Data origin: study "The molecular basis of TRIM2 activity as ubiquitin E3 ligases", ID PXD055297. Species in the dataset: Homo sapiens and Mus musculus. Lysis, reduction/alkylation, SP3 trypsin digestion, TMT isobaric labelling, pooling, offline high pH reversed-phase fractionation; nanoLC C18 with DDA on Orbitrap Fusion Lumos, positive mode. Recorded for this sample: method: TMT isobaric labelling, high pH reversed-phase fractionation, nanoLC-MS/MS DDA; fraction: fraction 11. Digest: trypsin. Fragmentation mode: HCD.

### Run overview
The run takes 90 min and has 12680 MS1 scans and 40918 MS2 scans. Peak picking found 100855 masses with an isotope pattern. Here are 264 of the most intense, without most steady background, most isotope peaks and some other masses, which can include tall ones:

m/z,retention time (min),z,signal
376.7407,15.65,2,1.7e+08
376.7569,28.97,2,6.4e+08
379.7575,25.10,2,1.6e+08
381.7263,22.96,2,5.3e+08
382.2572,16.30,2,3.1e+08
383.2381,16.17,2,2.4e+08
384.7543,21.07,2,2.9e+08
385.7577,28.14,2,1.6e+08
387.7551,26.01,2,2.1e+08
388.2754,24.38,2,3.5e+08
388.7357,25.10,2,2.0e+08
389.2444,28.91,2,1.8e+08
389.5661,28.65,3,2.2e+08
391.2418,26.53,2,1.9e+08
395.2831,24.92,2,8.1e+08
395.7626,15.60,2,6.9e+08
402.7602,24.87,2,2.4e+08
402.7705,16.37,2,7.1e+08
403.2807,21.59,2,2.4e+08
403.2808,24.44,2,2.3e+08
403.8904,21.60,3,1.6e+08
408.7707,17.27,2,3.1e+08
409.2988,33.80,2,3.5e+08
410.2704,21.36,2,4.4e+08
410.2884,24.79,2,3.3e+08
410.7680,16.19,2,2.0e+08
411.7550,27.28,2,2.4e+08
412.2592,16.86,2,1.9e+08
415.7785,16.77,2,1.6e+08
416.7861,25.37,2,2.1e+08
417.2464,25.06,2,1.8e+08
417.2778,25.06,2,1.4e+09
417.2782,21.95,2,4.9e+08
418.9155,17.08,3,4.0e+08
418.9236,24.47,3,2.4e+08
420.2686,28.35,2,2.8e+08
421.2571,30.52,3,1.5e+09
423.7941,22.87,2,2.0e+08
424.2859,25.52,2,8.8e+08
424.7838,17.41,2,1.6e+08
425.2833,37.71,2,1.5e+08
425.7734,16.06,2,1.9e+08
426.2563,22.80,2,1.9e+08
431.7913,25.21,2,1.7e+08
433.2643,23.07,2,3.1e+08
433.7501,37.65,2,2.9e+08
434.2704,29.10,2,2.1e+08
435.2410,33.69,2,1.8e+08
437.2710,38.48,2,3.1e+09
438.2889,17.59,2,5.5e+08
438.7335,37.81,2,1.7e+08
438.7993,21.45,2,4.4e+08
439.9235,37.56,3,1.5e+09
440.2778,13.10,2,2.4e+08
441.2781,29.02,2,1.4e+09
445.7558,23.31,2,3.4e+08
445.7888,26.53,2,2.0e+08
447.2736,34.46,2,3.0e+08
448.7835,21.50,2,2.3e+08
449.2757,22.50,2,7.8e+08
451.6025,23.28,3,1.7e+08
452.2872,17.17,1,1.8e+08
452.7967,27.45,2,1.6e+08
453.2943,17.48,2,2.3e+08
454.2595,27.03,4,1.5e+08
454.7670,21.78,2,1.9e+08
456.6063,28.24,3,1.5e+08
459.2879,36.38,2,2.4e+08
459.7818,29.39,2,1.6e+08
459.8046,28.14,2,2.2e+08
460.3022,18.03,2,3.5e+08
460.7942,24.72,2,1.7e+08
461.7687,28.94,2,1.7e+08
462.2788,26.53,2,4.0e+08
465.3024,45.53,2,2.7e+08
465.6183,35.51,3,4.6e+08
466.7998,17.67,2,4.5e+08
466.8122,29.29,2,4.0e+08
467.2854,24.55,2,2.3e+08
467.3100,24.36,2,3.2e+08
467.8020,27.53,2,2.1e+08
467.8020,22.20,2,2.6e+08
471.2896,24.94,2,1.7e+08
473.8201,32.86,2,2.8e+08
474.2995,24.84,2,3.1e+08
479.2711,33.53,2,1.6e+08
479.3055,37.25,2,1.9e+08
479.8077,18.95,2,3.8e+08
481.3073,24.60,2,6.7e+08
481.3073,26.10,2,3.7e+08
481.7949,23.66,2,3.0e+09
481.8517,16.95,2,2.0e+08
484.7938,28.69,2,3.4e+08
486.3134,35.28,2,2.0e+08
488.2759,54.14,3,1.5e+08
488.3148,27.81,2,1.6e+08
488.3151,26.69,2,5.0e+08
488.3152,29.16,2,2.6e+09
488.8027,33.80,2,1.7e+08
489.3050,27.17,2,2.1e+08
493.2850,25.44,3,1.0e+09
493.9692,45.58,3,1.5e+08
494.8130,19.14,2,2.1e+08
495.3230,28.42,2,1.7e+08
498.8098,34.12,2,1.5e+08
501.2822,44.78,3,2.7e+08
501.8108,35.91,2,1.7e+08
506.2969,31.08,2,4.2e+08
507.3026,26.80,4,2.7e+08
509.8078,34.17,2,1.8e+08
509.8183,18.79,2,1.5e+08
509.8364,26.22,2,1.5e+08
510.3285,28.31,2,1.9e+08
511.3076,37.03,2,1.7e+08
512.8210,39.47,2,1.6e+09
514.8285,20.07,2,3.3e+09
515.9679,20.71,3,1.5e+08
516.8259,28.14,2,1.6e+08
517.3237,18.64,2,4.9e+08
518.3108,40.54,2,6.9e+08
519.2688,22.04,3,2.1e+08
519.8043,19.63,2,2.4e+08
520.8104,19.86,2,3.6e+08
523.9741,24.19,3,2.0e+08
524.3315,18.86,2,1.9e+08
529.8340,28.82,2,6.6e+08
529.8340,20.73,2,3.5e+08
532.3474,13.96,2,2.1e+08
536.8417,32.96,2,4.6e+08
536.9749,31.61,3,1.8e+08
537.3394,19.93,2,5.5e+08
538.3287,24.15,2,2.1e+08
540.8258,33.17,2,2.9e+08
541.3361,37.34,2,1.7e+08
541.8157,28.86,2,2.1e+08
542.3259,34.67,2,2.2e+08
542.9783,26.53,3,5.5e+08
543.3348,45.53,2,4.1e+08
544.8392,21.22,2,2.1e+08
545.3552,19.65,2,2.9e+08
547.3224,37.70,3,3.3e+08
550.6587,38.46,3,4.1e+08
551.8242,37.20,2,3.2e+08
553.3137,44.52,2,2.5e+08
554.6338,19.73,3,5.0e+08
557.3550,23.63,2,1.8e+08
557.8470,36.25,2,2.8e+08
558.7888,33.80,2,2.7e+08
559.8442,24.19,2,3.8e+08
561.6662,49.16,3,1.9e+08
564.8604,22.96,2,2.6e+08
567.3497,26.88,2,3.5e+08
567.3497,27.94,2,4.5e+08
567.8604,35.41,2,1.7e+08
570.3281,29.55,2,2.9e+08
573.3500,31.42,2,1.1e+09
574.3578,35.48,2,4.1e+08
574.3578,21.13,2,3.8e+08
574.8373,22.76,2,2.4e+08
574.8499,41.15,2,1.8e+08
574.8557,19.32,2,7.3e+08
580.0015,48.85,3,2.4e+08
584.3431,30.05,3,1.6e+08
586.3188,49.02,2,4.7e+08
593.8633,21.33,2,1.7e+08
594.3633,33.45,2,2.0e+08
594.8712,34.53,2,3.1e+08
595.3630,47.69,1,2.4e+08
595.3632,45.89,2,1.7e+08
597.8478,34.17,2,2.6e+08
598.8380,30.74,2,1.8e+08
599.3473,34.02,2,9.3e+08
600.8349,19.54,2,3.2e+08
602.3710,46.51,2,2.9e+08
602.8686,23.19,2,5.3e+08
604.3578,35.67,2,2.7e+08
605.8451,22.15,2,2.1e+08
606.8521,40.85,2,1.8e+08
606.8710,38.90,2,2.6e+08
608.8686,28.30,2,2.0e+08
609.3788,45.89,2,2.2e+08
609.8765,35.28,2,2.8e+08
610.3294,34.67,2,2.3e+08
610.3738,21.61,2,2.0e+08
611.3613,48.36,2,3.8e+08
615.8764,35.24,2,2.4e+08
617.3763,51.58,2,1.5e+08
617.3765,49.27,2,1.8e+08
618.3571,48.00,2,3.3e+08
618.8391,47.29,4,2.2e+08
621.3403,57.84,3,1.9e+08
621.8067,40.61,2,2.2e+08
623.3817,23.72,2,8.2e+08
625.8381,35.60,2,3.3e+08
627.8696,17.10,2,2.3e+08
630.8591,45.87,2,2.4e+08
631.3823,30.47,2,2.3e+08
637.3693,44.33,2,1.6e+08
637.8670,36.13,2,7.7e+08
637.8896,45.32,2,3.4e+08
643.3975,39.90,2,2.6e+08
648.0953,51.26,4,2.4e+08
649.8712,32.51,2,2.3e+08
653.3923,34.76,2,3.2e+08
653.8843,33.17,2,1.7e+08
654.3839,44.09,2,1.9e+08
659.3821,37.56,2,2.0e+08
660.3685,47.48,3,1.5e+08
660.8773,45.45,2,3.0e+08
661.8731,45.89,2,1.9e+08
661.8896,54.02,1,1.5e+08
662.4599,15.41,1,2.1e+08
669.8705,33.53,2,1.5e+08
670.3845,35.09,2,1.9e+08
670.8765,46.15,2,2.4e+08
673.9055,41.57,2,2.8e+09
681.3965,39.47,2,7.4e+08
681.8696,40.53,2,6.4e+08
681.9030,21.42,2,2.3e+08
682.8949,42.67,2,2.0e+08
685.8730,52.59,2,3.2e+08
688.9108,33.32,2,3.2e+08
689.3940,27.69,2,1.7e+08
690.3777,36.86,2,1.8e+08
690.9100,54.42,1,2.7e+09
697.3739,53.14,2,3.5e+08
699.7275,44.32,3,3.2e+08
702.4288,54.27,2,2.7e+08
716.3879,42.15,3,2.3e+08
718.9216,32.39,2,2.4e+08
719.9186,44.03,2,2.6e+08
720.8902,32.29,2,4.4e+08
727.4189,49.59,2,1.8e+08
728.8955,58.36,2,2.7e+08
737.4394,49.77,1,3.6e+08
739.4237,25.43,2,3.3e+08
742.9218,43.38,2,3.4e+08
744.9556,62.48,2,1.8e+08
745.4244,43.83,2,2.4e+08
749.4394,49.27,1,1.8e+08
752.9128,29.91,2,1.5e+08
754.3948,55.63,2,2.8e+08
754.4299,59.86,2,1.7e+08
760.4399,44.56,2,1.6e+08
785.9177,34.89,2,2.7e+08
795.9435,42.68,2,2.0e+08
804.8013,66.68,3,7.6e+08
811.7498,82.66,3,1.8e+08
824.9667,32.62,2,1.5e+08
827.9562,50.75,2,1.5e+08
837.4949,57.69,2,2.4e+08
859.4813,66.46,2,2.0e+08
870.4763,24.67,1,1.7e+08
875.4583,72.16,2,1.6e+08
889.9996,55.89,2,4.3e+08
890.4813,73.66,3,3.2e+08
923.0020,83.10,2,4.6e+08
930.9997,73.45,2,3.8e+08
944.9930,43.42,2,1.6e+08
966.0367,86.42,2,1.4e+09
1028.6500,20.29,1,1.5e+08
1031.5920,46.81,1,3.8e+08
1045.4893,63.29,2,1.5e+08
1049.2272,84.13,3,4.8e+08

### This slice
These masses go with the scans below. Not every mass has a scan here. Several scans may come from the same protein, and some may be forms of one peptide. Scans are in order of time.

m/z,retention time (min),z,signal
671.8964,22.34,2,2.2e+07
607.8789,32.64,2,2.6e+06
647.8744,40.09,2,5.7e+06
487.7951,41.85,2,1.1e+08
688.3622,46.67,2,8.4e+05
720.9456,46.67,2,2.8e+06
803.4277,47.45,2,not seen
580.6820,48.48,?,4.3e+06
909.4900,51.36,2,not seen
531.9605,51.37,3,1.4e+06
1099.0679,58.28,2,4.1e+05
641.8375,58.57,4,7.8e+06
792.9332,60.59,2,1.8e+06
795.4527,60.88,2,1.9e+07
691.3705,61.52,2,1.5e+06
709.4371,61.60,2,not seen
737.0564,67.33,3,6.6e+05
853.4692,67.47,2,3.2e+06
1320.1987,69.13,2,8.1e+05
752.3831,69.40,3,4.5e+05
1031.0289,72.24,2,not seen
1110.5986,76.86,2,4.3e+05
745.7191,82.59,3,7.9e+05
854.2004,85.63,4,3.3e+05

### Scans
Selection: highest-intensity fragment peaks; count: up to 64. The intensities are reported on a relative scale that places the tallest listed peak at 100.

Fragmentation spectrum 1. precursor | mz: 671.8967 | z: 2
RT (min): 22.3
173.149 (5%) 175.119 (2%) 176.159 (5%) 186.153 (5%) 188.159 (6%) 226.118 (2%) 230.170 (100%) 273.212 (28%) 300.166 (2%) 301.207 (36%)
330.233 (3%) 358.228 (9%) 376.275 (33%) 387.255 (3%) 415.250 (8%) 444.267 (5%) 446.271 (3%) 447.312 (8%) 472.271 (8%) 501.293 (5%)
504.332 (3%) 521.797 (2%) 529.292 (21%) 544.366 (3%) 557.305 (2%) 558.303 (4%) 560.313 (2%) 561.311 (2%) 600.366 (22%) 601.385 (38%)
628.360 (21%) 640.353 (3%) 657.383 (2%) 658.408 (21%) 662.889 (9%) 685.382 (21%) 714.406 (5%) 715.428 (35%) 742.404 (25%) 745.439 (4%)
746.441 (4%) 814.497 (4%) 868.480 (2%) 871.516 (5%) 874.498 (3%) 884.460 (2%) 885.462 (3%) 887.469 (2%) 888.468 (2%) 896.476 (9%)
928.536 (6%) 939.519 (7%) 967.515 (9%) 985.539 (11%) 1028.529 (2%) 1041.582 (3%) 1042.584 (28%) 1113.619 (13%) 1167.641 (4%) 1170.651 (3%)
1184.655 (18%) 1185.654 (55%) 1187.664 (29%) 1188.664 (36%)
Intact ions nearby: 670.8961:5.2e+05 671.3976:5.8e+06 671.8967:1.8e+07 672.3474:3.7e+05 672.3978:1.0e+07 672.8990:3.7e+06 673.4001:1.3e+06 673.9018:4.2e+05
Matches:
- [TMT6plex]-AGGGGVGGPGAK[TMT6plex] 99%
Protein: SERPINE1 mRNA-binding protein 1 (Serbp1, Q9CY58)
What each peak is:
- intact tag, 230.170
- y4, 601.385
- b1, 301.207
- y6, 715.428
- y1, 376.275
- y11, 1042.584
- a1, 273.212
- b8, 742.404
- a6, 600.366
- b5, 529.292
- b7, 685.382
- b6, 628.360
- y5, 658.408
- b11, 967.515
- b2, 358.228
- b10, 896.476
- parent-18^2, 662.889
- b4, 472.271
- b3, 415.250
- y2, 447.312
- a11, 939.519
- y9, 928.536
- a8, 714.406
- y8, 871.516
- y7, 814.497
- a2, 330.233
- a3, 387.255
- y3, 504.332
- internal PGA, 226.118
- y11^2, 521.797
- a10, 868.480
- a7, 657.383

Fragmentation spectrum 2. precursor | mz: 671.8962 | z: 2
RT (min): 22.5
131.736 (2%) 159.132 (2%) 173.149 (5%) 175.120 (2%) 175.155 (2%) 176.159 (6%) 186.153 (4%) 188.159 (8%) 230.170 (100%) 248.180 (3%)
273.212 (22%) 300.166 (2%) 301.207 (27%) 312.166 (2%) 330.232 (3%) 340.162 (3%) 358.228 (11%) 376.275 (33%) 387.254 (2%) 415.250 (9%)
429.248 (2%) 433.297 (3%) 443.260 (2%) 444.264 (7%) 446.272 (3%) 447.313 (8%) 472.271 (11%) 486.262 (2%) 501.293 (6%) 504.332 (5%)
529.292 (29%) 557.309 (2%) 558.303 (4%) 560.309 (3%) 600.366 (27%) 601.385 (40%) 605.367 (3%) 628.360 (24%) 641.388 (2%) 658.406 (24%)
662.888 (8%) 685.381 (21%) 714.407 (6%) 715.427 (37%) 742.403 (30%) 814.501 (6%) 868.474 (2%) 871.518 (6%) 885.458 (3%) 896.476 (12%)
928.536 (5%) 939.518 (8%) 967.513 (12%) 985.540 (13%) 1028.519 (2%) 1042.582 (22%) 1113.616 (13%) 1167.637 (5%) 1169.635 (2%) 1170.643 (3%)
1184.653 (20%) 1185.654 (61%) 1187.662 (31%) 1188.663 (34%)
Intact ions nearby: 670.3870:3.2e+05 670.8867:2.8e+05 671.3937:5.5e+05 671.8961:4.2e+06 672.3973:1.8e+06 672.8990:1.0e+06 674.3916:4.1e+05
The same precursor as scan 1 and at about the same time. The peaks in common include scan 1's y3, y4, y5, y6, y7, y8, y9 and y11.
Matches:
- [TMT6plex]-AGGGGVGGPGAK[TMT6plex] 99%
Protein: SERPINE1 mRNA-binding protein 1 (Serbp1, Q9CY58)
What each peak is:
- intact tag, 230.170
- y4, 601.385
- y6, 715.427
- y1, 376.275
- b8, 742.403
- b5, 529.292
- b1, 301.207
- a6, 600.366
- b6, 628.360
- y5, 658.406
- y11, 1042.582
- a1, 273.212
- b7, 685.381
- b11, 967.513
- b10, 896.476
- b2, 358.228
- b4, 472.271
- b3, 415.250
- parent-18^2, 662.888
- y2, 447.313
- a11, 939.518
- a5, 501.293
- y7, 814.501
- y8, 871.518
- a8, 714.407
- y9, 928.536
- y3, 504.332
- a2, 330.232
- a3, 387.254

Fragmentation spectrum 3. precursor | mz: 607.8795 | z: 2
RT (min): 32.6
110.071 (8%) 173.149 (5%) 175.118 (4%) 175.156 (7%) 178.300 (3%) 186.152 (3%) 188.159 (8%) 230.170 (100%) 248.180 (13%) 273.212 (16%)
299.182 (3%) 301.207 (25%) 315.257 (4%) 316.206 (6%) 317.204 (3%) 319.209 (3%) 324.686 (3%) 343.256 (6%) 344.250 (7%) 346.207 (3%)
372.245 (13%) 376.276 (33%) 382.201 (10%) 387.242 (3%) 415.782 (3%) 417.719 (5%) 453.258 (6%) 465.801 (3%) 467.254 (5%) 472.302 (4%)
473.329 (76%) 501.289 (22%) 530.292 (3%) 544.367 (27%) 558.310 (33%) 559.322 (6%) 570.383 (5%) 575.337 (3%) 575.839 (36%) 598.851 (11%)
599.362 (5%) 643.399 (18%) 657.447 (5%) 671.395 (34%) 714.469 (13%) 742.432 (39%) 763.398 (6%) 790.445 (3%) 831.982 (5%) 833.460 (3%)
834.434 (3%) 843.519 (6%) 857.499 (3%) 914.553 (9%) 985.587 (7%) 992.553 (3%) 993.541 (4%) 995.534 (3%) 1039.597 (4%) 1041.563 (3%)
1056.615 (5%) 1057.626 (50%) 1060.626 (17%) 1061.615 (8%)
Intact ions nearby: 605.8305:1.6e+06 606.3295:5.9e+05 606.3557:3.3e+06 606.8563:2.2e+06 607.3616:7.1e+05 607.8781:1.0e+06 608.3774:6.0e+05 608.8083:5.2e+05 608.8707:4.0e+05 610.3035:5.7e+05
Matches:
- [TMT6plex]-AAEQLPK[TMT6plex] 45%
Protein: a variant or close relative of Dystonin (Dst, Q91ZU6), if the peptide is right
What each peak is:
- intact tag, 230.170
- y2, 473.329
- b5, 742.432
- y1, 376.276
- b1, 301.207
- b3, 501.289
- a1, 273.212
- b2, 372.245
- y4, 714.469
- y6, 914.553
- a2, 344.250
- y5, 843.519
- parent-17^2, 599.362

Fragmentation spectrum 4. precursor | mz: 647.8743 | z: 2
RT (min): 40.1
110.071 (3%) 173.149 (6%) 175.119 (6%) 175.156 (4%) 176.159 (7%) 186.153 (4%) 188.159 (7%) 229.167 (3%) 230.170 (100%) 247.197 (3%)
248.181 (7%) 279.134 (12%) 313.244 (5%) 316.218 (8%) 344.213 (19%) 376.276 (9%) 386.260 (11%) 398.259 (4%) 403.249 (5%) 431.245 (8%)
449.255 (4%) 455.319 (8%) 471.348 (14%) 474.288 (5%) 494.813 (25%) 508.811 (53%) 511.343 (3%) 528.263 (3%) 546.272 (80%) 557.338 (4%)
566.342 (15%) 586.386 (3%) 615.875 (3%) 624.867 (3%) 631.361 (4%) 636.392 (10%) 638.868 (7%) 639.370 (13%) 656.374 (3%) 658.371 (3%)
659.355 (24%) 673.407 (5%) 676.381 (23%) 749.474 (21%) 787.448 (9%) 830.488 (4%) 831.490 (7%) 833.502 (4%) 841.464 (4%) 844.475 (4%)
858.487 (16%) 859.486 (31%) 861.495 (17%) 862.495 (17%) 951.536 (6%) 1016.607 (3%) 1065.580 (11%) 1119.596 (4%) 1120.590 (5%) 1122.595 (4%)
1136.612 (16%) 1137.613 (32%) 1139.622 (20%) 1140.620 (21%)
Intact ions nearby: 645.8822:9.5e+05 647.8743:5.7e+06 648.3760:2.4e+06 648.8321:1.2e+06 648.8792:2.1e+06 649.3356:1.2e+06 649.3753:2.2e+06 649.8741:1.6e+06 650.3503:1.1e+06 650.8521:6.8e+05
Matches:
- [TMT6plex]-NSDLK[TMT6plex]PY 98%
Protein: Protein PALS1 (Pals1, Q9JLB2)
What each peak is:
- intact tag, 230.170
- b3, 546.272
- b5^2, 508.811
- b4, 659.355
- y4, 749.474
- b1, 344.213
- y2, 279.134
- y3, 636.392
- a1, 316.218
- b2, 431.245
- parent-18^2, 638.868
- y6, 951.536
- internal SDLK[TMT6plex], 673.407
- a2, 403.249
- a4, 631.361
- b6^2, 557.338
- b5, 1016.607
- b3-18, 528.263

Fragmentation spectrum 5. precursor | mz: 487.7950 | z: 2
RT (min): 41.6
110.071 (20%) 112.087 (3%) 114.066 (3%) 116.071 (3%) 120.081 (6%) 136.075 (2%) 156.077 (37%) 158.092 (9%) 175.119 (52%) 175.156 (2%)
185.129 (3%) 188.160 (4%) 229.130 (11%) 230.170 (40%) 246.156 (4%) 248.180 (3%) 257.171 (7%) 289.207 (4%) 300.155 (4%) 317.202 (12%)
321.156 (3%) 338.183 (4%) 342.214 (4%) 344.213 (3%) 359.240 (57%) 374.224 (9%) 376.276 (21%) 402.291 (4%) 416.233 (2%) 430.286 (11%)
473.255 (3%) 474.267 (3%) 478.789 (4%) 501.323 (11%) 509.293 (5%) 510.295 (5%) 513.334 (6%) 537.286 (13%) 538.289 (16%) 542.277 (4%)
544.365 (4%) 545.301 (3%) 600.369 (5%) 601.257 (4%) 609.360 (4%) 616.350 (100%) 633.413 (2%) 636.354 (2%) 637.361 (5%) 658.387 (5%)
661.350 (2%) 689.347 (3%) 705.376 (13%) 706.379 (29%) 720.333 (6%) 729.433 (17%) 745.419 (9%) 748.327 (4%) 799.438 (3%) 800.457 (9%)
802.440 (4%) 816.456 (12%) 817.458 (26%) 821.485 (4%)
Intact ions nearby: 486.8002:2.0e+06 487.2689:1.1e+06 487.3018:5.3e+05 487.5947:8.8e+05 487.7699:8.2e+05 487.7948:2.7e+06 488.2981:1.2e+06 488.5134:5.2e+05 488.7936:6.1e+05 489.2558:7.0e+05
Matches:
- [TMT6plex]-SLADIAR 99%
Protein: Proteasome subunit alpha type-3 (Psma3, O70435)
What each peak is:
- b4, 616.350
- y3, 359.240
- y1, 175.119
- intact tag, 230.170
- b5, 729.433
- b1, 317.202
- y2-17, 229.130
- b3, 501.323
- b2, 430.286
- y1-17, 158.092
- y6, 658.387
- parent-18^2, 478.789
- a2, 402.291
- y2, 246.156
- y3-17, 342.214
- a1, 289.207
- internal LAD, 300.155
- y5, 545.301
- y4, 474.267
- imm R-17, 112.087
- internal LA, 185.129

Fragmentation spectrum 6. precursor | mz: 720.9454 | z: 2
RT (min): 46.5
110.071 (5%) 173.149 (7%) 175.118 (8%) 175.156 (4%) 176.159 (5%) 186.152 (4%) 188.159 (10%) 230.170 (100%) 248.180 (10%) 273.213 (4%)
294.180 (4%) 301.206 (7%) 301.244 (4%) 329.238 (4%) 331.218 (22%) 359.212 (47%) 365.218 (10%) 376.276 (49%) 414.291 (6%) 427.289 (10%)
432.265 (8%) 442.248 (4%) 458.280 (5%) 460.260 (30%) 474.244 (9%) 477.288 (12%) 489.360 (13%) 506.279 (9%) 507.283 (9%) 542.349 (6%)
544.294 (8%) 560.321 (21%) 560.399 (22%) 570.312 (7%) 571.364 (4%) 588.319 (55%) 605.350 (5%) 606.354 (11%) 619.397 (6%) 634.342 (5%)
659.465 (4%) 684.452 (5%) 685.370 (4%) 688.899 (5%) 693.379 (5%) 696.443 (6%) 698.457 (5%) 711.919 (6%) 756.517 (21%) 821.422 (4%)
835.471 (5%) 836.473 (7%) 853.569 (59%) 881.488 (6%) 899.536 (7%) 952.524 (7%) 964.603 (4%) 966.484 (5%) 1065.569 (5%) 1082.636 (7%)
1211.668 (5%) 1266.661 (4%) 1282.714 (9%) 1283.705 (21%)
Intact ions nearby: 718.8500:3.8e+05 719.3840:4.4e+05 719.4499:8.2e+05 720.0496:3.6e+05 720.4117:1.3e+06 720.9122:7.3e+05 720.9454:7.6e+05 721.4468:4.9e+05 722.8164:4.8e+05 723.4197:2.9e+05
Matches:
- [TMT6plex]-ETQPPVALK[TMT6plex] 99%
Protein: SERPINE1 mRNA-binding protein 1 (Serbp1, Q9CY58)
What each peak is:
- intact tag, 230.170
- y6, 853.569
- b3, 588.319
- y1, 376.276
- b1, 359.212
- b2, 460.260
- a1, 331.218
- y3, 560.399
- y5, 756.517
- a3, 560.321
- y2, 489.360
- y6^2, 427.289
- internal PPVA, 365.218
- a2, 432.265
- b3-18, 570.312
- b7, 952.524
- b6, 881.488
- internal PPV, 294.180
- y4, 659.465
- b2-18, 442.248
- y7-17, 964.603
- b4, 685.370

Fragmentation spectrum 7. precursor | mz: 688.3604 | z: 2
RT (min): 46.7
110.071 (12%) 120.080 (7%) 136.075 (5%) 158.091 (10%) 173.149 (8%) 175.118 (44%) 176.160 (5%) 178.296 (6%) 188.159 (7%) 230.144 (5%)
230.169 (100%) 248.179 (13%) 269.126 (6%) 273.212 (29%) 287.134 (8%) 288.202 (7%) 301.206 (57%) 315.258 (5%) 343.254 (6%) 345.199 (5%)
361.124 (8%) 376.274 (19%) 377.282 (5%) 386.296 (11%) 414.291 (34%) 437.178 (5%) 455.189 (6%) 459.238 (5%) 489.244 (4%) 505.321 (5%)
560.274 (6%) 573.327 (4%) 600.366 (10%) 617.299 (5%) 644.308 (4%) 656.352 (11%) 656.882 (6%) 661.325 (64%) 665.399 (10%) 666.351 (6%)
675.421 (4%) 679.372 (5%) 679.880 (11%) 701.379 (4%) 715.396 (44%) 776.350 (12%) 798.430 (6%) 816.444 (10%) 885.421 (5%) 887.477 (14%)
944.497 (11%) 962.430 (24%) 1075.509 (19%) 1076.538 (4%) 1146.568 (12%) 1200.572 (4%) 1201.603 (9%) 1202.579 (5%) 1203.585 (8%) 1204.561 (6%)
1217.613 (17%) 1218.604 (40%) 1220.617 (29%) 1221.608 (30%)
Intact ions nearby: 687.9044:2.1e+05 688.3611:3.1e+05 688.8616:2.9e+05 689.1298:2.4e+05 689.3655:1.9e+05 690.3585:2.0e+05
Matches:
- [TMT6plex]-AIWDTAGQER 99%
Protein: Ras-related protein Rab-21 (Rab21, P35282) (or a close relative)
What each peak is:
- intact tag, 230.169
- y6, 661.325
- b1, 301.206
- y1, 175.118
- b4, 715.396
- b2, 414.291
- a1, 273.212
- y8, 962.430
- y9, 1075.509
- b6, 887.477
- y7, 776.350
- b7, 944.497
- a2, 386.296
- b5, 816.444
- b3, 600.366
- y1-17, 158.091
- b9, 1201.603
- y2-17, 287.134
- y5, 560.274
- b5-18, 798.430
- y4, 489.244

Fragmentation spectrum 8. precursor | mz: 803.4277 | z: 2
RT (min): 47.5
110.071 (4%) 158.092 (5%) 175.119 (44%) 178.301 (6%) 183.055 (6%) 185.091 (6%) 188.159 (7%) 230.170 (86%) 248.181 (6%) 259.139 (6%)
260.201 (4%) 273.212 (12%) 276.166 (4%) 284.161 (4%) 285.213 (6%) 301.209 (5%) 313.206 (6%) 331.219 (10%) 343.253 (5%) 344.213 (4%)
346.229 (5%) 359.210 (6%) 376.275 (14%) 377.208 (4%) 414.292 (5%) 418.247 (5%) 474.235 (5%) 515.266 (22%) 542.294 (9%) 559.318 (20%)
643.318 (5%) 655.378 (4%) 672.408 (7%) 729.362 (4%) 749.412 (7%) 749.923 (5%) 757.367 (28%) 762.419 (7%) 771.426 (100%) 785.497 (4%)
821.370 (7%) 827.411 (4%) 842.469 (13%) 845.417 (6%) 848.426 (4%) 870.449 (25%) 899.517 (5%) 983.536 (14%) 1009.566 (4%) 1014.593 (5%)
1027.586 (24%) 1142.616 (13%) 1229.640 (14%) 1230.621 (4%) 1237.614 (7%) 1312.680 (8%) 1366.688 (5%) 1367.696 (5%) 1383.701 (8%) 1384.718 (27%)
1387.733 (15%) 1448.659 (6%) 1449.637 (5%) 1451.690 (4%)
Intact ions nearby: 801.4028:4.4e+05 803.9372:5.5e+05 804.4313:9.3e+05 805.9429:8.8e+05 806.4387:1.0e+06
Matches:
- [TMT6plex]-M[Oxidation]SDQNIIPSVTR 99%
Protein: GRB10-interacting GYF protein 2 (Gigyf2, Q6Y7W8)
What each peak is:
- parent-64^2, 771.426
- intact tag, 230.170
- y1, 175.119
- b5-64, 757.367
- b6-64, 870.449
- y9, 1027.586
- b3-64, 515.266
- y5, 559.318
- b7-64, 983.536
- y11, 1229.640
- y10, 1142.616
- y5-17, 542.294
- b10-18, 1312.680
- b5, 821.370
- y6, 672.408
- y2-17, 259.139
- y1-17, 158.092
- y8, 899.517
- y7, 785.497
- y2, 276.166
- internal PSV, 284.161
- y9-18, 1009.566
- y6-17, 655.378
- b1, 377.208

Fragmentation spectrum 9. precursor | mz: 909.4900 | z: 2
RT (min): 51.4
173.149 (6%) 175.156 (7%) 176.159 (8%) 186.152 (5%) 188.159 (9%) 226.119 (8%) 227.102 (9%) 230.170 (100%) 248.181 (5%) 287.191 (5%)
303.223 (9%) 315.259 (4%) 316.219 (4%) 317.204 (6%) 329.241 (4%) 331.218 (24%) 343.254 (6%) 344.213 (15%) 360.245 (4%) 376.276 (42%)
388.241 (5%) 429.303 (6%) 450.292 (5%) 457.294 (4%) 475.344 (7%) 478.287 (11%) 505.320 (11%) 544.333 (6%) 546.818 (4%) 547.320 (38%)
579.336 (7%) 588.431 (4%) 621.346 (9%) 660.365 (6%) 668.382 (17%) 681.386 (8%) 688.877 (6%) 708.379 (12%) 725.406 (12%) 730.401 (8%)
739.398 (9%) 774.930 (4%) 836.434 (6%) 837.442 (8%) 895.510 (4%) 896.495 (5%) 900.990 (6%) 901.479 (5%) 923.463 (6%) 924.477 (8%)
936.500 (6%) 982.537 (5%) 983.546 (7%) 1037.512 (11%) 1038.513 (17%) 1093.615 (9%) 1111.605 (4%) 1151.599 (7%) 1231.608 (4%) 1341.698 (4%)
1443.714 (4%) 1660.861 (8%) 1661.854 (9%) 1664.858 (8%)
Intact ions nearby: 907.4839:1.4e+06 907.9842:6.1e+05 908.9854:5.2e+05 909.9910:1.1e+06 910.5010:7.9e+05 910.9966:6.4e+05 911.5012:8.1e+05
Matches:
- [TMT6plex]-TFTEQSNIYEK[TMT6plex] 99%
Protein: Dystonin (Dst, Q91ZU6)
What each peak is:
- intact tag, 230.170
- y1, 376.276
- b1, 331.218
- y3, 668.382
- b4, 708.379
- b7, 1037.512
- y2, 505.320
- b2, 478.287
- a1, 303.223
- b3, 579.336
- b5, 836.434
- b6, 923.463
- a2, 450.292
- y6, 982.537
- y5, 895.510

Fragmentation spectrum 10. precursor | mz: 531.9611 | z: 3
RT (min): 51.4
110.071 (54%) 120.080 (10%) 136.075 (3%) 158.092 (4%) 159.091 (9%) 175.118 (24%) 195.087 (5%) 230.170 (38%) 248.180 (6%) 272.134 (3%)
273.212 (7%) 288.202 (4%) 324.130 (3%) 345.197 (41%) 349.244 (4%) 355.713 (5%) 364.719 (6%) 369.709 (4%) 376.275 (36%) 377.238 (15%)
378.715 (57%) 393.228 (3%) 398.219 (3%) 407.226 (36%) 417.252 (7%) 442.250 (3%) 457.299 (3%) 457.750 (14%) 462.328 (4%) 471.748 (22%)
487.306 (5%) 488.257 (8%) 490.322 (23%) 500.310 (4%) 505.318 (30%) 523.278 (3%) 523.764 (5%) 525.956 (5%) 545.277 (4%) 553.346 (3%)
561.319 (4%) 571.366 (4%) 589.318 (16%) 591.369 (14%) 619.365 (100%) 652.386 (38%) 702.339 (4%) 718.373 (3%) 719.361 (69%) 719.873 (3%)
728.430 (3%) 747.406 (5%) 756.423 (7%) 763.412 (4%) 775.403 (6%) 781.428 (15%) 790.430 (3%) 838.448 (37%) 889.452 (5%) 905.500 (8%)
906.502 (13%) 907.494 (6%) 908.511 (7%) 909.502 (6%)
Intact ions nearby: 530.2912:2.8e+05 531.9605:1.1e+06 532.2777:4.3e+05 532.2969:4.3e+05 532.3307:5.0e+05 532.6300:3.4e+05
Matches:
- [TMT6plex]-FIEHGEFEK[TMT6plex] 99%
Protein: Protein PALS1 (Pals1, Q9JLB2)
What each peak is:
- b3, 619.365
- b4^2, 378.715
- imm H, 110.071
- y3, 652.386
- intact tag, 230.170
- y5, 838.448
- b5^2, 407.226
- y1, 376.275
- y2, 505.318
- b2, 490.322
- b6^2, 471.748
- b1, 377.238
- y4, 781.428
- a3, 591.369
- imm F, 120.080
- y6^2, 488.257
- b4, 756.423
- parent-18^3, 525.956
- internal HG, 195.087
- y2-18, 487.306
- a1, 349.244
- a2, 462.328
- b7^2, 545.277
- y4-18, 763.412
- b4-18^2, 369.709
- a4, 728.430
- internal EHG, 324.130
- b5-18^2, 398.219

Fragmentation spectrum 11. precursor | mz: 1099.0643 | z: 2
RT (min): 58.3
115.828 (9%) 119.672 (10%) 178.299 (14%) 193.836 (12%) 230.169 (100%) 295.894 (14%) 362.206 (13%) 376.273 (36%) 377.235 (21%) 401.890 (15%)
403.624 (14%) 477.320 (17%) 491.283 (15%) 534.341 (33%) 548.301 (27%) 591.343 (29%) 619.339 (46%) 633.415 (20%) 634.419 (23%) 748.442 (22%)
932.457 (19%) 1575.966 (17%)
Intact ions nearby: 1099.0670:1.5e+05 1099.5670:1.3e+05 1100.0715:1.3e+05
Matches:
- [TMT6plex]-FNGAPTDNFQQDVGTK[TMT6plex] 99%
Protein: Beta-galactoside alpha-2,6-sialyltransferase 1 (St6gal1, Q64685)
What each peak is:
- intact tag, 230.169
- b4, 619.339
- y1, 376.273
- y3, 534.341
- a4, 591.343
- b3, 548.301
- y5, 748.442
- b1, 377.235
- y4, 633.415
- b7, 932.457
- y2, 477.320
- b2, 491.283

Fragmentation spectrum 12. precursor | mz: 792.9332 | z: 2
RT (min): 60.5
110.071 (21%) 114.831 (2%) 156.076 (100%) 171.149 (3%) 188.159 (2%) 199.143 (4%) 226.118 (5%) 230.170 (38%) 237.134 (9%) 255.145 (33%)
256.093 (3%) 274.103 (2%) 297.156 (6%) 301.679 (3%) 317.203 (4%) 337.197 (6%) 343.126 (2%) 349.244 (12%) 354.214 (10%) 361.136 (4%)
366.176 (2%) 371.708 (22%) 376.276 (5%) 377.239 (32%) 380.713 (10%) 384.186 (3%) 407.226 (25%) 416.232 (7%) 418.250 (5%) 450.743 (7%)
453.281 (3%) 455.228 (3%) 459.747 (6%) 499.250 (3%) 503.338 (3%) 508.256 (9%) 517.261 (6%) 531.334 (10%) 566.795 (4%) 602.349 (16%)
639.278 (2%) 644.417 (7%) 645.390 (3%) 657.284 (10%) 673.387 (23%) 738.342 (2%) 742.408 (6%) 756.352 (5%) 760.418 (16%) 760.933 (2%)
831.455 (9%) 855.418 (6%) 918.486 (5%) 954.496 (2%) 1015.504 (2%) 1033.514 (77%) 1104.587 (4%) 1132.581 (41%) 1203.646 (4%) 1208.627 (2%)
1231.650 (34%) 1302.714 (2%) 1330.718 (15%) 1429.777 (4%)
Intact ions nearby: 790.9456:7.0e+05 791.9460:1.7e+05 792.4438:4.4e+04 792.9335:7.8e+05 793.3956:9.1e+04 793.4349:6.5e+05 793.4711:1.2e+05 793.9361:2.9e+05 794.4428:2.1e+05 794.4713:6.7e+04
Matches:
- [TMT6plex]-FPQASASDVVVVH 99%
Protein: 3-ketoacyl-CoA thiolase A, peroxisomal (Acaa1a, Q921H8)
What each peak is:
- y1, 156.076
- b8, 1033.514
- b9, 1132.581
- intact tag, 230.170
- b10, 1231.650
- y2, 255.145
- b1, 377.239
- b4, 673.387
- imm H, 110.071
- b3, 602.349
- b5, 760.418
- b11, 1330.718
- a1, 349.244
- y3, 354.214
- b6, 831.455
- y2-18, 237.134
- b5-18, 742.408
- internal PQA, 297.156
- b7, 918.486
- internal PQ, 226.118
- internal VV, 199.143
- b12, 1429.777
- a9, 1104.587
- internal SASD, 361.136
- internal ASD-18, 256.093
- internal VV-28, 171.149
- y4, 453.281
- a4, 645.390
- internal PQASA, 455.228
- internal PQAS, 384.186
- internal ASD, 274.103
- y12, 1208.627
- b8-18, 1015.504

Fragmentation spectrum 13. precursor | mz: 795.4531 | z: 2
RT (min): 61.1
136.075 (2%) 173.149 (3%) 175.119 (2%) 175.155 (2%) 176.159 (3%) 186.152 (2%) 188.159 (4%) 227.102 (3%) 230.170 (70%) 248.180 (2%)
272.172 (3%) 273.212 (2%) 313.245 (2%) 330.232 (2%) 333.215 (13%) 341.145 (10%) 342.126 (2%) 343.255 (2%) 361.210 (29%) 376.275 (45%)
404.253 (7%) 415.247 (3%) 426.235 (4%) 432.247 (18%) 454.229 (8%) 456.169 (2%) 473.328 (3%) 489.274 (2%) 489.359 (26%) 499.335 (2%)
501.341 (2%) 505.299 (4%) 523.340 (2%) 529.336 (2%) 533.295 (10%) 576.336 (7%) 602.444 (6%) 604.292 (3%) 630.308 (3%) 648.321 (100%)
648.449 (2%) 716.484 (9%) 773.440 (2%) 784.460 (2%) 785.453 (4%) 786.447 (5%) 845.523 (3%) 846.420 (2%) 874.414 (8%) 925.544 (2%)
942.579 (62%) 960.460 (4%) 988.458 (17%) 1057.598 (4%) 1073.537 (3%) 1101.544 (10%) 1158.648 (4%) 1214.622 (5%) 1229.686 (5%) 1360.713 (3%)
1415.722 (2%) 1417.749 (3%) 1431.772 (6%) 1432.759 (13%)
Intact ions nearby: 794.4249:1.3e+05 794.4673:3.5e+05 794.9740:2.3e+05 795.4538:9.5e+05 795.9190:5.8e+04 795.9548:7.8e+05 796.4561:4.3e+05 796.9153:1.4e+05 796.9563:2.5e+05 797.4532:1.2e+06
Matches:
- [TMT6plex]-MATDPENIIK[TMT6plex] 99%
Protein: Synaptophysin (Syp, Q62277)
What each peak is:
- b4, 648.321
- intact tag, 230.170
- y6, 942.579
- y1, 376.275
- b1, 361.210
- y2, 489.359
- b2, 432.247
- b7, 988.458
- a1, 333.215
- b3, 533.295
- internal PEN, 341.145
- b8, 1101.544
- y4, 716.484
- internal PENI, 454.229
- b6, 874.414
- a2, 404.253
- y3, 602.444
- b9, 1214.622
- parent-18^2, 786.447
- y9, 1229.686
- y8, 1158.648
- y7, 1057.598
- a3, 505.299
- a7, 960.460
- b4-18, 630.308
- internal PE, 227.102
- y5, 845.523
- a6, 846.420
- internal DPE, 342.126
- internal DPEN, 456.169

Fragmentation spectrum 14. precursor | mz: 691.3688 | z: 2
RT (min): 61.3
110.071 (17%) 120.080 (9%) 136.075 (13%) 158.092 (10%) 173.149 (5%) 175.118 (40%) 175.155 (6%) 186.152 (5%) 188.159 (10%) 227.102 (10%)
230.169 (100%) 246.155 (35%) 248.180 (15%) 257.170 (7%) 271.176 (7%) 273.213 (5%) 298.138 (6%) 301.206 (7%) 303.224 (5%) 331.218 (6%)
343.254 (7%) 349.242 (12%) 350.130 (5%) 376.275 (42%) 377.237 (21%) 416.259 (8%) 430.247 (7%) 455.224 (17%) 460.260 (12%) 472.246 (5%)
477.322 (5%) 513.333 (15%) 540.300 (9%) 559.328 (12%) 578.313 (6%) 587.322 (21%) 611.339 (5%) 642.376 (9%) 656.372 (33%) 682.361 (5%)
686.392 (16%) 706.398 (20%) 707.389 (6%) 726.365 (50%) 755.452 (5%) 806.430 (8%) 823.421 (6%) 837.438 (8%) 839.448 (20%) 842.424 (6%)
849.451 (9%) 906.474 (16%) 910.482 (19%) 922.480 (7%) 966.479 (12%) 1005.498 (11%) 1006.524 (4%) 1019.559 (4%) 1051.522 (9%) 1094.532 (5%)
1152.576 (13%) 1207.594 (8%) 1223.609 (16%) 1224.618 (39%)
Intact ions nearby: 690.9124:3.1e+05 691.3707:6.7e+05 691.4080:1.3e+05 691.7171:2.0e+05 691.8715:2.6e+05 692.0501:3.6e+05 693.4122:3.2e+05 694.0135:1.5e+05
Matches:
- [TMT6plex]-TEVFMEQIR 98%
Protein: DNA polymerase epsilon catalytic subunit A (Pole, Q9WVF7)
What each peak is:
- intact tag, 230.169
- y1, 175.118
- b4, 706.398
- b3, 559.328
- b6, 966.479
- b2, 460.260
- y1-17, 158.092
- imm F, 120.080
- y8, 1051.522
- b5, 837.438
- y3, 416.259
- y2-17, 271.176
- y7, 922.480
- b1, 331.218
- b7, 1094.532
- a1, 303.224
- parent-18^2, 682.361
Looks chimeric with: [TMT6plex]-FYADLAPEAR, charge 2, m/z 691.37; its peaks: y2 246.155, b2 540.300, b3 611.339, y6 656.372, b4 726.365, b5 839.448, b6 910.482, y9 1005.498

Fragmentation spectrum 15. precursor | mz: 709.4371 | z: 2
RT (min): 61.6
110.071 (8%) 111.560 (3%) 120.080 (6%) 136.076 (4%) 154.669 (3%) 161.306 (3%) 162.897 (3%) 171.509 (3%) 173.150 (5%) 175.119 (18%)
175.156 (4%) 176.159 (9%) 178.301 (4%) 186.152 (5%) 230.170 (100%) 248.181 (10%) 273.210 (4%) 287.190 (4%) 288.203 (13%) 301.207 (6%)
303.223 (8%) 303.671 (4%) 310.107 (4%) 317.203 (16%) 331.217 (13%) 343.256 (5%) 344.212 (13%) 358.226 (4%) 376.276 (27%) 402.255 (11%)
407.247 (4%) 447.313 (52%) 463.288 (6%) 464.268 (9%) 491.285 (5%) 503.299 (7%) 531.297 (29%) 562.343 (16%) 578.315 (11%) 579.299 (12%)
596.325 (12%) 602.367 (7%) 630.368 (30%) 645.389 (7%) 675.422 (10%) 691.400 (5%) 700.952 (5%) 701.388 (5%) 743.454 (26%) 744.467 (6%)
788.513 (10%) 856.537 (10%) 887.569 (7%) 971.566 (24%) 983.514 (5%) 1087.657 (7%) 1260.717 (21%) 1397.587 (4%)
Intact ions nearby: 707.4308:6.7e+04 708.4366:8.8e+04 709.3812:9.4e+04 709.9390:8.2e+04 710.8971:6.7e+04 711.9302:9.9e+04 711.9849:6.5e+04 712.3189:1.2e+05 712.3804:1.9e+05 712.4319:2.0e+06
Matches:
- [TMT6plex]-TAEVLLDAK[TMT6plex] 99%
Protein: Dystonin (Dst, Q91ZU6)
What each peak is:
- intact tag, 230.170
- y2, 447.313
- b4, 630.368
- b3, 531.297
- y1, 376.276
- b5, 743.454
- b7, 971.566
- y3, 562.343
- b1, 331.217
- b2, 402.255
- y4, 675.422
- b6, 856.537
- y5, 788.513
- a1, 303.223
- y6, 887.569
- y8, 1087.657
- a3, 503.299

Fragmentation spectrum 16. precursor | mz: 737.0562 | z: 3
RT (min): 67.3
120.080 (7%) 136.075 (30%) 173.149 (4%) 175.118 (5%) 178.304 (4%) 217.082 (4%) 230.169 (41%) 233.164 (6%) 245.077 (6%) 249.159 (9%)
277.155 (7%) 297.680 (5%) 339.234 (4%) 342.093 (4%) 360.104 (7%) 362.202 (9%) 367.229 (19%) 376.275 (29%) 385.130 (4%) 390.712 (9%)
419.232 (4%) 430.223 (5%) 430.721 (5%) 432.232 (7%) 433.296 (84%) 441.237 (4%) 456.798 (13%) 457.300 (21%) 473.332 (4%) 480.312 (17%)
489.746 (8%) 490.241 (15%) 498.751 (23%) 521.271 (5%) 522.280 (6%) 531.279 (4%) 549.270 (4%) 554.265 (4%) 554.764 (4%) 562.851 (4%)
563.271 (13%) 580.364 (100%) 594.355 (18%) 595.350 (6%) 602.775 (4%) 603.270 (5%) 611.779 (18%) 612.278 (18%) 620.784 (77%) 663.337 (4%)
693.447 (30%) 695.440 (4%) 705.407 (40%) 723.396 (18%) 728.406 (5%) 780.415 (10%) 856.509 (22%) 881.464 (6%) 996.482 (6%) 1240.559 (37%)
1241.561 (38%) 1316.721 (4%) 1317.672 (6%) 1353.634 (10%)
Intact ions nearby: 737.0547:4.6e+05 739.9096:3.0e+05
Matches:
- [TMT6plex]-HLNEGTDEDIYLFGK[TMT6plex] 99%
Protein: Beta-galactoside alpha-2,6-sialyltransferase 1 (St6gal1, Q64685)
What each peak is:
- y3, 580.364
- y2, 433.296
- b9^2, 620.784
- intact tag, 230.169
- b9 iso1, 1241.561
- b9, 1240.559
- imm Y, 136.075
- y4, 693.447
- y1, 376.275
- b7^2, 498.751
- y5, 856.509
- b1, 367.229
- b9-18^2 iso1, 612.278
- b3, 594.355
- b9-18^2, 611.779
- b4, 723.396
- b2, 480.312
- b7-17^2, 490.241
- b8^2, 563.271
- b5, 780.415
- b10, 1353.634
- b4^2, 362.202
- b5^2, 390.712
- internal IY-28, 249.159
- b7-18^2, 489.746
- internal DED, 360.104
- b6-18^2, 432.232
- imm F, 120.080
- internal IY, 277.155
- internal DE, 245.077
- b6, 881.464
- b3^2, 297.680
- b6^2, 441.237
- b8-18^2 iso1, 554.764
- b8-18^2, 554.265
- a1, 339.234
- internal DED-18, 342.093
- internal TD, 217.082

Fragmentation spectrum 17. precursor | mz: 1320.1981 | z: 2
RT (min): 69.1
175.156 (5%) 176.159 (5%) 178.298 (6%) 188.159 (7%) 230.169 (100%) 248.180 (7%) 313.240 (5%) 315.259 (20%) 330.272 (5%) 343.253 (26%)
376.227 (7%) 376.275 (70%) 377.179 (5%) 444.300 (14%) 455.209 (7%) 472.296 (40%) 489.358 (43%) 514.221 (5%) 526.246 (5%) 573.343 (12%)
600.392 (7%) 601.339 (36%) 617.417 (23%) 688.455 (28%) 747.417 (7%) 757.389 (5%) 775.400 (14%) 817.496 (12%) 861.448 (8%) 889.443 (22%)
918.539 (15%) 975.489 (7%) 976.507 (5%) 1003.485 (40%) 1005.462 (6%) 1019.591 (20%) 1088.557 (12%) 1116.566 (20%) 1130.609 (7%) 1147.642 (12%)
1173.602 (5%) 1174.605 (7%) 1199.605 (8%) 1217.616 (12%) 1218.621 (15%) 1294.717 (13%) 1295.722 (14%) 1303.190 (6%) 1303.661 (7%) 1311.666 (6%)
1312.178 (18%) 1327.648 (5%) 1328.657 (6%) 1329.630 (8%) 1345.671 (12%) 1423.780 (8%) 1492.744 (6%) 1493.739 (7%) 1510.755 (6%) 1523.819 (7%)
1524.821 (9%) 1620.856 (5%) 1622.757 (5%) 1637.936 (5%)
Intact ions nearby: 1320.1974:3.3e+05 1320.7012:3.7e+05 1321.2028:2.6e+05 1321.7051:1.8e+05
Matches:
- [TMT6plex]-LEESSNNLTQFQTTEAQLK[TMT6plex] 99%
Protein: Dystonin (Dst, Q91ZU6)
What each peak is:
- intact tag, 230.169
- y1, 376.275
- y2, 489.358
- b2, 472.296
- b7, 1003.485
- b3, 601.339
- y4, 688.455
- b1, 343.253
- y3, 617.417
- b6, 889.443
- a1, 315.259
- b8, 1116.566
- y7, 1019.591
- y6, 918.539
- b9 iso1, 1218.621
- b5, 775.400
- a2, 444.300
- y9 iso1, 1295.722
- y9, 1294.717
- b9, 1217.616
- a3, 573.343
- y8, 1147.642
- y5, 817.496
- b10, 1345.671
- y11 iso1, 1524.821
- b9-18, 1199.605
- a6, 861.448
- a7, 975.489
- y3-17, 600.392
- y11, 1523.819
- b11 iso1, 1493.739
- b10-17, 1328.657
- b11, 1492.744
- internal TQF, 377.179
- b5-18, 757.389
- y15^2, 976.507

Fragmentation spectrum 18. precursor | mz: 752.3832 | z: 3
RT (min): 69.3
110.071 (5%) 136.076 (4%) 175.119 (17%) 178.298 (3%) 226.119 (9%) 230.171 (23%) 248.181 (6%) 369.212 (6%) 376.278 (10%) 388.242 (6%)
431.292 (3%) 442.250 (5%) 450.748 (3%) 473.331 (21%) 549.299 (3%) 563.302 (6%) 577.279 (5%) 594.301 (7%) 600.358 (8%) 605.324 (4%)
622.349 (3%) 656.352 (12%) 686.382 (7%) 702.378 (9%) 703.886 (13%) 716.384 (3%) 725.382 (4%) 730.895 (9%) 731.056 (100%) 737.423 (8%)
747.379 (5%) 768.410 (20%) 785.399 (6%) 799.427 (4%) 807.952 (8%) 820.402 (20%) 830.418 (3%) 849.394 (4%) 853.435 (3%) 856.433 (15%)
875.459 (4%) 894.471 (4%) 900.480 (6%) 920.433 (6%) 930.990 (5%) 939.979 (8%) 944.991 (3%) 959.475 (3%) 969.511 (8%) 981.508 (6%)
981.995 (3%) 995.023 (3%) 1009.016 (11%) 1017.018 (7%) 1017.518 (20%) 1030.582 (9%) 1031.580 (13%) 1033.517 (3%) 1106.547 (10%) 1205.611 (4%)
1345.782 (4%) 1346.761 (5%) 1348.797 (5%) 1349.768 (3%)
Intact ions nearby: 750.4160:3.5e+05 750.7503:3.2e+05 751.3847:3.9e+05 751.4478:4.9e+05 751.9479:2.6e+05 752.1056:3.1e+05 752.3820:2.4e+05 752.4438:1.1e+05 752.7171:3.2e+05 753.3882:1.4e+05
Matches:
- [TMT6plex]-M[Oxidation]EVDEALVFRPEW[Trp->Kynurenin]TQR 85%
Protein: EPM2A-interacting protein 1 (Epm2aip1, Q8VEH5)
What each peak is:
- parent-64^3, 731.056
- intact tag, 230.171
- y12^2, 768.410
- y6, 820.402
- y1, 175.119
- b6-64, 856.433
- y11^2, 703.886
- b4-64, 656.352
- y8-17, 1106.547
- b7-64, 969.511
- y15^2, 939.979
- y4, 594.301
- b5-64, 785.399
- b6, 920.433
- y4-17, 577.279
- y14^2, 875.459
- b3, 605.324
- y9-17, 1205.611
- b5, 849.394
- b7, 1033.517
- y7-17, 959.475

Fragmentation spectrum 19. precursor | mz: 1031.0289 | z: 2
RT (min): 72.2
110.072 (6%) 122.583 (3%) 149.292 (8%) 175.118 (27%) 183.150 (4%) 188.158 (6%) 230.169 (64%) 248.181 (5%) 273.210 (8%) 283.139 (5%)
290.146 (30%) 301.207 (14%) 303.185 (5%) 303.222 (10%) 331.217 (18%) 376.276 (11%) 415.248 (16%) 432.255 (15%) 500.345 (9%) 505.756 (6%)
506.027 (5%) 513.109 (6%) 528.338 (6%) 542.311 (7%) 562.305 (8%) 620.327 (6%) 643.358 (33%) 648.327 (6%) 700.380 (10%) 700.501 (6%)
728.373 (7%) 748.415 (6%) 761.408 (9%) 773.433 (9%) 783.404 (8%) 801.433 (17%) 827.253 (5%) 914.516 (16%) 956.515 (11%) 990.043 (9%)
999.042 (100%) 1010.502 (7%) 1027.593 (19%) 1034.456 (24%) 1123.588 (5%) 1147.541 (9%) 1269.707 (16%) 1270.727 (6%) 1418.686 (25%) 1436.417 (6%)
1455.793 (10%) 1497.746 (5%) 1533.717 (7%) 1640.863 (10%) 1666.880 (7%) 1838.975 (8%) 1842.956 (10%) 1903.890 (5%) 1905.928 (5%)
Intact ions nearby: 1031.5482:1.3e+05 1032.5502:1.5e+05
Matches:
- [TMT6plex]-ANLDGTILPIATC[Carbamidomethyl]SDDR 99%
Protein: Ubiquitin carboxyl-terminal hydrolase 29 (Usp29, Q9ES63)
What each peak is:
- intact tag, 230.169
- b4, 643.358
- y2, 290.146
- y1, 175.118
- y13, 1418.686
- y9, 1034.456
- b8, 1027.593
- b6, 801.433
- b7, 914.516
- b2, 415.248
- b1, 301.207
- b5, 700.380
- y10, 1147.541
- a6, 773.433
- a3, 500.345
- a1, 273.210
- y14, 1533.717
- b3, 528.338
Looks chimeric with: [TMT6plex]-TM[Oxidation]QGEGPQLLLSEAVSR, charge 2, m/z 1031.04; its peaks: y4 432.255, y6 648.327, y7 761.408, y12 1269.707

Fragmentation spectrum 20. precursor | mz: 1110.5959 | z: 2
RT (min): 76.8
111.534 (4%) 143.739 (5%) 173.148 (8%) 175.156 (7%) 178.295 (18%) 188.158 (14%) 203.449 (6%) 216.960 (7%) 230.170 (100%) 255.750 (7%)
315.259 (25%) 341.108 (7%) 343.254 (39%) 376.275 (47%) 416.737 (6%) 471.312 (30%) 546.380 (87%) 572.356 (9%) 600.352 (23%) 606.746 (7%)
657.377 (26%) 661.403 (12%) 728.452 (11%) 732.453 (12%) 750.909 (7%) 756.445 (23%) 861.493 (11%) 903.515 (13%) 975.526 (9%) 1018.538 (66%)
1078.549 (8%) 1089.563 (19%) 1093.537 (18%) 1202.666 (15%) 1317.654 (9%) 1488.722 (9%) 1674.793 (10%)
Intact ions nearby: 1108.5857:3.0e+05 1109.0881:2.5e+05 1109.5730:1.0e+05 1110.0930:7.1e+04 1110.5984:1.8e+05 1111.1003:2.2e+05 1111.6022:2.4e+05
Matches:
- [TMT6plex]-IQEGVFDINNEAN[Deamidated]GIK[TMT6plex] 99%
Protein: Ras-related protein Rab-2A (Rab2a, P53994)
What each peak is:
- intact tag, 230.170
- y3, 546.380
- b7, 1018.538
- y1, 376.275
- b1, 343.254
- b2, 471.312
- b4, 657.377
- a1, 315.259
- b3, 600.352
- b5, 756.445
- y8, 1089.563
- y9, 1202.666
- b6, 903.515
- y4, 661.403
- y5, 732.453
- a5, 728.452
- y6, 861.493
- b13, 1674.793
- a3, 572.356
- y7, 975.526

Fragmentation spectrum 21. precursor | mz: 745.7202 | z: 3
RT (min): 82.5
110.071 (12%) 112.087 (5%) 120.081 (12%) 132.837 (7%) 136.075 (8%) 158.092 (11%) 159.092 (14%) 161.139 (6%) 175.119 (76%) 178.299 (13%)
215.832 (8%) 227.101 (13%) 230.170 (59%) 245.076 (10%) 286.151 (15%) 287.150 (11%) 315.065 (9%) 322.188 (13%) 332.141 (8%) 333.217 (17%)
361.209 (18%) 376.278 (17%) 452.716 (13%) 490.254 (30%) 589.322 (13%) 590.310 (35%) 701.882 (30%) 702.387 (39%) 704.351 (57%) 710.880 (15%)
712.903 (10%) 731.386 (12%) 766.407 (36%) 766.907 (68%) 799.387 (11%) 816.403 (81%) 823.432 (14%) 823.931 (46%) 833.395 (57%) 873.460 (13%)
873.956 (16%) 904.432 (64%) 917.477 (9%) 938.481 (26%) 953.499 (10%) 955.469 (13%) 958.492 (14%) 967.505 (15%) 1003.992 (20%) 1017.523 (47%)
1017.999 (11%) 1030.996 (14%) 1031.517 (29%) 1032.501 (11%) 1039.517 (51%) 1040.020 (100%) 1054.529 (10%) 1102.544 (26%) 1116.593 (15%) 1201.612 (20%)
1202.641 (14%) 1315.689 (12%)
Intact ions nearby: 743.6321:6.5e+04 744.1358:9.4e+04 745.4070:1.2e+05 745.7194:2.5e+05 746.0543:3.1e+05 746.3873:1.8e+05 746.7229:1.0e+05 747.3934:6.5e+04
Matches:
- [TMT6plex]-MEVDEALVFRPEWTQR 99%
Protein: EPM2A-interacting protein 1 (Epm2aip1, Q8VEH5)
What each peak is:
- y6, 816.403
- y1, 175.119
- b6, 904.432
- intact tag, 230.170
- b5, 833.395
- b4, 704.351
- b7, 1017.523
- y13^2, 823.931
- y11^2 iso1, 702.387
- y12^2, 766.407
- y4, 590.310
- b2, 490.254
- y11^2, 701.882
- y8-17, 1102.544
- y9-17, 1201.612
- b1, 361.209
- a1, 333.217
- y14^2 iso1, 873.956
- y2-17, 286.151
- b8, 1116.593
- b12^2, 823.432
- imm W, 159.092
- b14-17^2, 958.492
- y14^2, 873.460
- internal PE, 227.101
- y7-17, 955.469
- b3, 589.322
- imm F, 120.081
- y1-17, 158.092
- y6-17, 799.387
- internal DE, 245.076
- imm R-17, 112.087

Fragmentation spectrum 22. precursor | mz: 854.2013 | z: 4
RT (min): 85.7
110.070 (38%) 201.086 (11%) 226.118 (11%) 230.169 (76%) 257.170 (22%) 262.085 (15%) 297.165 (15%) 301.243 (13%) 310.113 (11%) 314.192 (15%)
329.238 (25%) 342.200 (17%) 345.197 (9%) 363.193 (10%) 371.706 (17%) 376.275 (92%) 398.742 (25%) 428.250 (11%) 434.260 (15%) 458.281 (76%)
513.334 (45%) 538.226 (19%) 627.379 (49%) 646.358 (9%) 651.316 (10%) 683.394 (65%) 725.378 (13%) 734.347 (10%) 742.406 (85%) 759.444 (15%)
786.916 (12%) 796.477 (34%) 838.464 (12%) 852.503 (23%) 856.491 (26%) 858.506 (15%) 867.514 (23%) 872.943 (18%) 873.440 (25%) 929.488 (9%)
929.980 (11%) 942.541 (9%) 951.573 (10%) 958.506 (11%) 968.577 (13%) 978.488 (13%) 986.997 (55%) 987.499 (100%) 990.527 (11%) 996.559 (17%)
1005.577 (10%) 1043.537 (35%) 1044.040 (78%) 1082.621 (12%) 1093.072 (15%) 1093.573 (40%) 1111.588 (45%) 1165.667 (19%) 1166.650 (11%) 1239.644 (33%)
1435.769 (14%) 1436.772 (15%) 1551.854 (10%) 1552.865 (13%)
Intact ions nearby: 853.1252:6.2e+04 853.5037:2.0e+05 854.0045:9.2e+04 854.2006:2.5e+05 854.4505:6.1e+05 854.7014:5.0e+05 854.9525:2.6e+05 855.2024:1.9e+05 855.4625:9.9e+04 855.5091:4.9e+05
Matches:
- [TMT6plex]-VEPQLAEDQPVHGDIDLVM[Oxidation]NLIDNHK[TMT6plex] 99%
Protein: Dystonin (Dst, Q91ZU6)
What each peak is:
- b16^2 iso1, 987.499
- y1, 376.275
- y4, 742.406
- b17^2 iso1, 1044.040
- b2, 458.281
- intact tag, 230.169
- b4, 683.394
- b16^2, 986.997
- y3, 627.379
- b8, 1111.588
- y2, 513.334
- b8-18, 1093.573
- imm H, 110.070
- b17^2, 1043.537
- b5, 796.477
- b9, 1239.644
- b1, 329.238
- y21^3, 873.440
- b6, 867.514
- y2^2, 257.170
- b14^2, 872.943
- b7, 996.559
- y4^2, 371.706
- internal IDL, 342.200
- b11 iso1, 1436.772
- internal M[Oxidation]N, 262.085
- y3^2, 314.192
- b18^2, 1093.072
- b11, 1435.769
- y4-17, 725.378
- b16-17^2, 978.488
- a1, 301.243
- y6, 968.577
- b12^2, 786.916
- y7, 1082.621
- y5-17, 838.464
- y5^2, 428.250
- internal AE, 201.086
- internal PQ, 226.118
- internal HGD, 310.113
- y4-17^2, 363.193
- b15^2, 929.488

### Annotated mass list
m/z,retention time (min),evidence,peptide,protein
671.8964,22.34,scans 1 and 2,[TMT6plex]-AGGGGVGGPGAK[TMT6plex],Serbp1
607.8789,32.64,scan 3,[TMT6plex]-AAEQLPK[TMT6plex] (only a guess),"a variant or close relative of Dst, if the peptide is right"
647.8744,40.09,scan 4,[TMT6plex]-NSDLK[TMT6plex]PY,Pals1
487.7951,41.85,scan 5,[TMT6plex]-SLADIAR,Psma3
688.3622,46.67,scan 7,[TMT6plex]-AIWDTAGQER,Rab21 (or a close relative)
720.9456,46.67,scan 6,[TMT6plex]-ETQPPVALK[TMT6plex],Serbp1
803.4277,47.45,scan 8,[TMT6plex]-M[Oxidation]SDQNIIPSVTR,Gigyf2
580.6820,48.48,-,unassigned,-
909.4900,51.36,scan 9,[TMT6plex]-TFTEQSNIYEK[TMT6plex],Dst
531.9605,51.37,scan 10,[TMT6plex]-FIEHGEFEK[TMT6plex],Pals1
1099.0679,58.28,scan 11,[TMT6plex]-FNGAPTDNFQQDVGTK[TMT6plex],St6gal1
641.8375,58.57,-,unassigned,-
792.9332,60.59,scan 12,[TMT6plex]-FPQASASDVVVVH,Acaa1a
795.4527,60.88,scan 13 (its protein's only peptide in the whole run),[TMT6plex]-MATDPENIIK[TMT6plex],Syp (rests on one peptide)
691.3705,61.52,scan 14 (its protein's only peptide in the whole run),[TMT6plex]-TEVFMEQIR,Pole (rests on one peptide)
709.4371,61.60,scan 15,[TMT6plex]-TAEVLLDAK[TMT6plex],Dst
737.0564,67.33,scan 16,[TMT6plex]-HLNEGTDEDIYLFGK[TMT6plex],St6gal1
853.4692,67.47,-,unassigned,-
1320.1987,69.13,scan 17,[TMT6plex]-LEESSNNLTQFQTTEAQLK[TMT6plex],Dst
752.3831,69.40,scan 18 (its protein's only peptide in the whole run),[TMT6plex]-M[Oxidation]EVDEALVFRPEW[Trp->Kynurenin]TQR,Epm2aip1 (rests on one peptide)
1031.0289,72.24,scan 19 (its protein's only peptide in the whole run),[TMT6plex]-ANLDGTILPIATC[Carbamidomethyl]SDDR,Usp29 (rests on one peptide)
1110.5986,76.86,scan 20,[TMT6plex]-IQEGVFDINNEAN[Deamidated]GIK[TMT6plex],Rab2a
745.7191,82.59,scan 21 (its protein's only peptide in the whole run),[TMT6plex]-MEVDEALVFRPEWTQR,Epm2aip1 (rests on one peptide)
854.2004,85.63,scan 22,[TMT6plex]-VEPQLAEDQPVHGDIDLVM[Oxidation]NLIDNHK[TMT6plex],Dst

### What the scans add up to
- Scans 1, 2 and 6: 2 peptides of SERPINE1 mRNA-binding protein 1 (Serbp1, Q9CY58). These scans cover residues 41-52 and 94-102 of its 407 residues.
- Scans 4 and 10: 2 peptides of Protein PALS1 (Pals1, Q9JLB2). These scans cover residues 545-553 and 587-593 of its 675 residues.
- Scans 9, 15, 17 and 22: 4 peptides of Dystonin (Dst, Q91ZU6). These scans cover residues 4040-4048, 4551-4569, 4826-4836 and 6655-6680 of its 7393 residues. Scan 3 may belong here too.
- Scans 11 and 16: 2 peptides of Beta-galactoside alpha-2,6-sialyltransferase 1 (St6gal1, Q64685). These scans cover residues 208-223 and 378-392 of its 403 residues.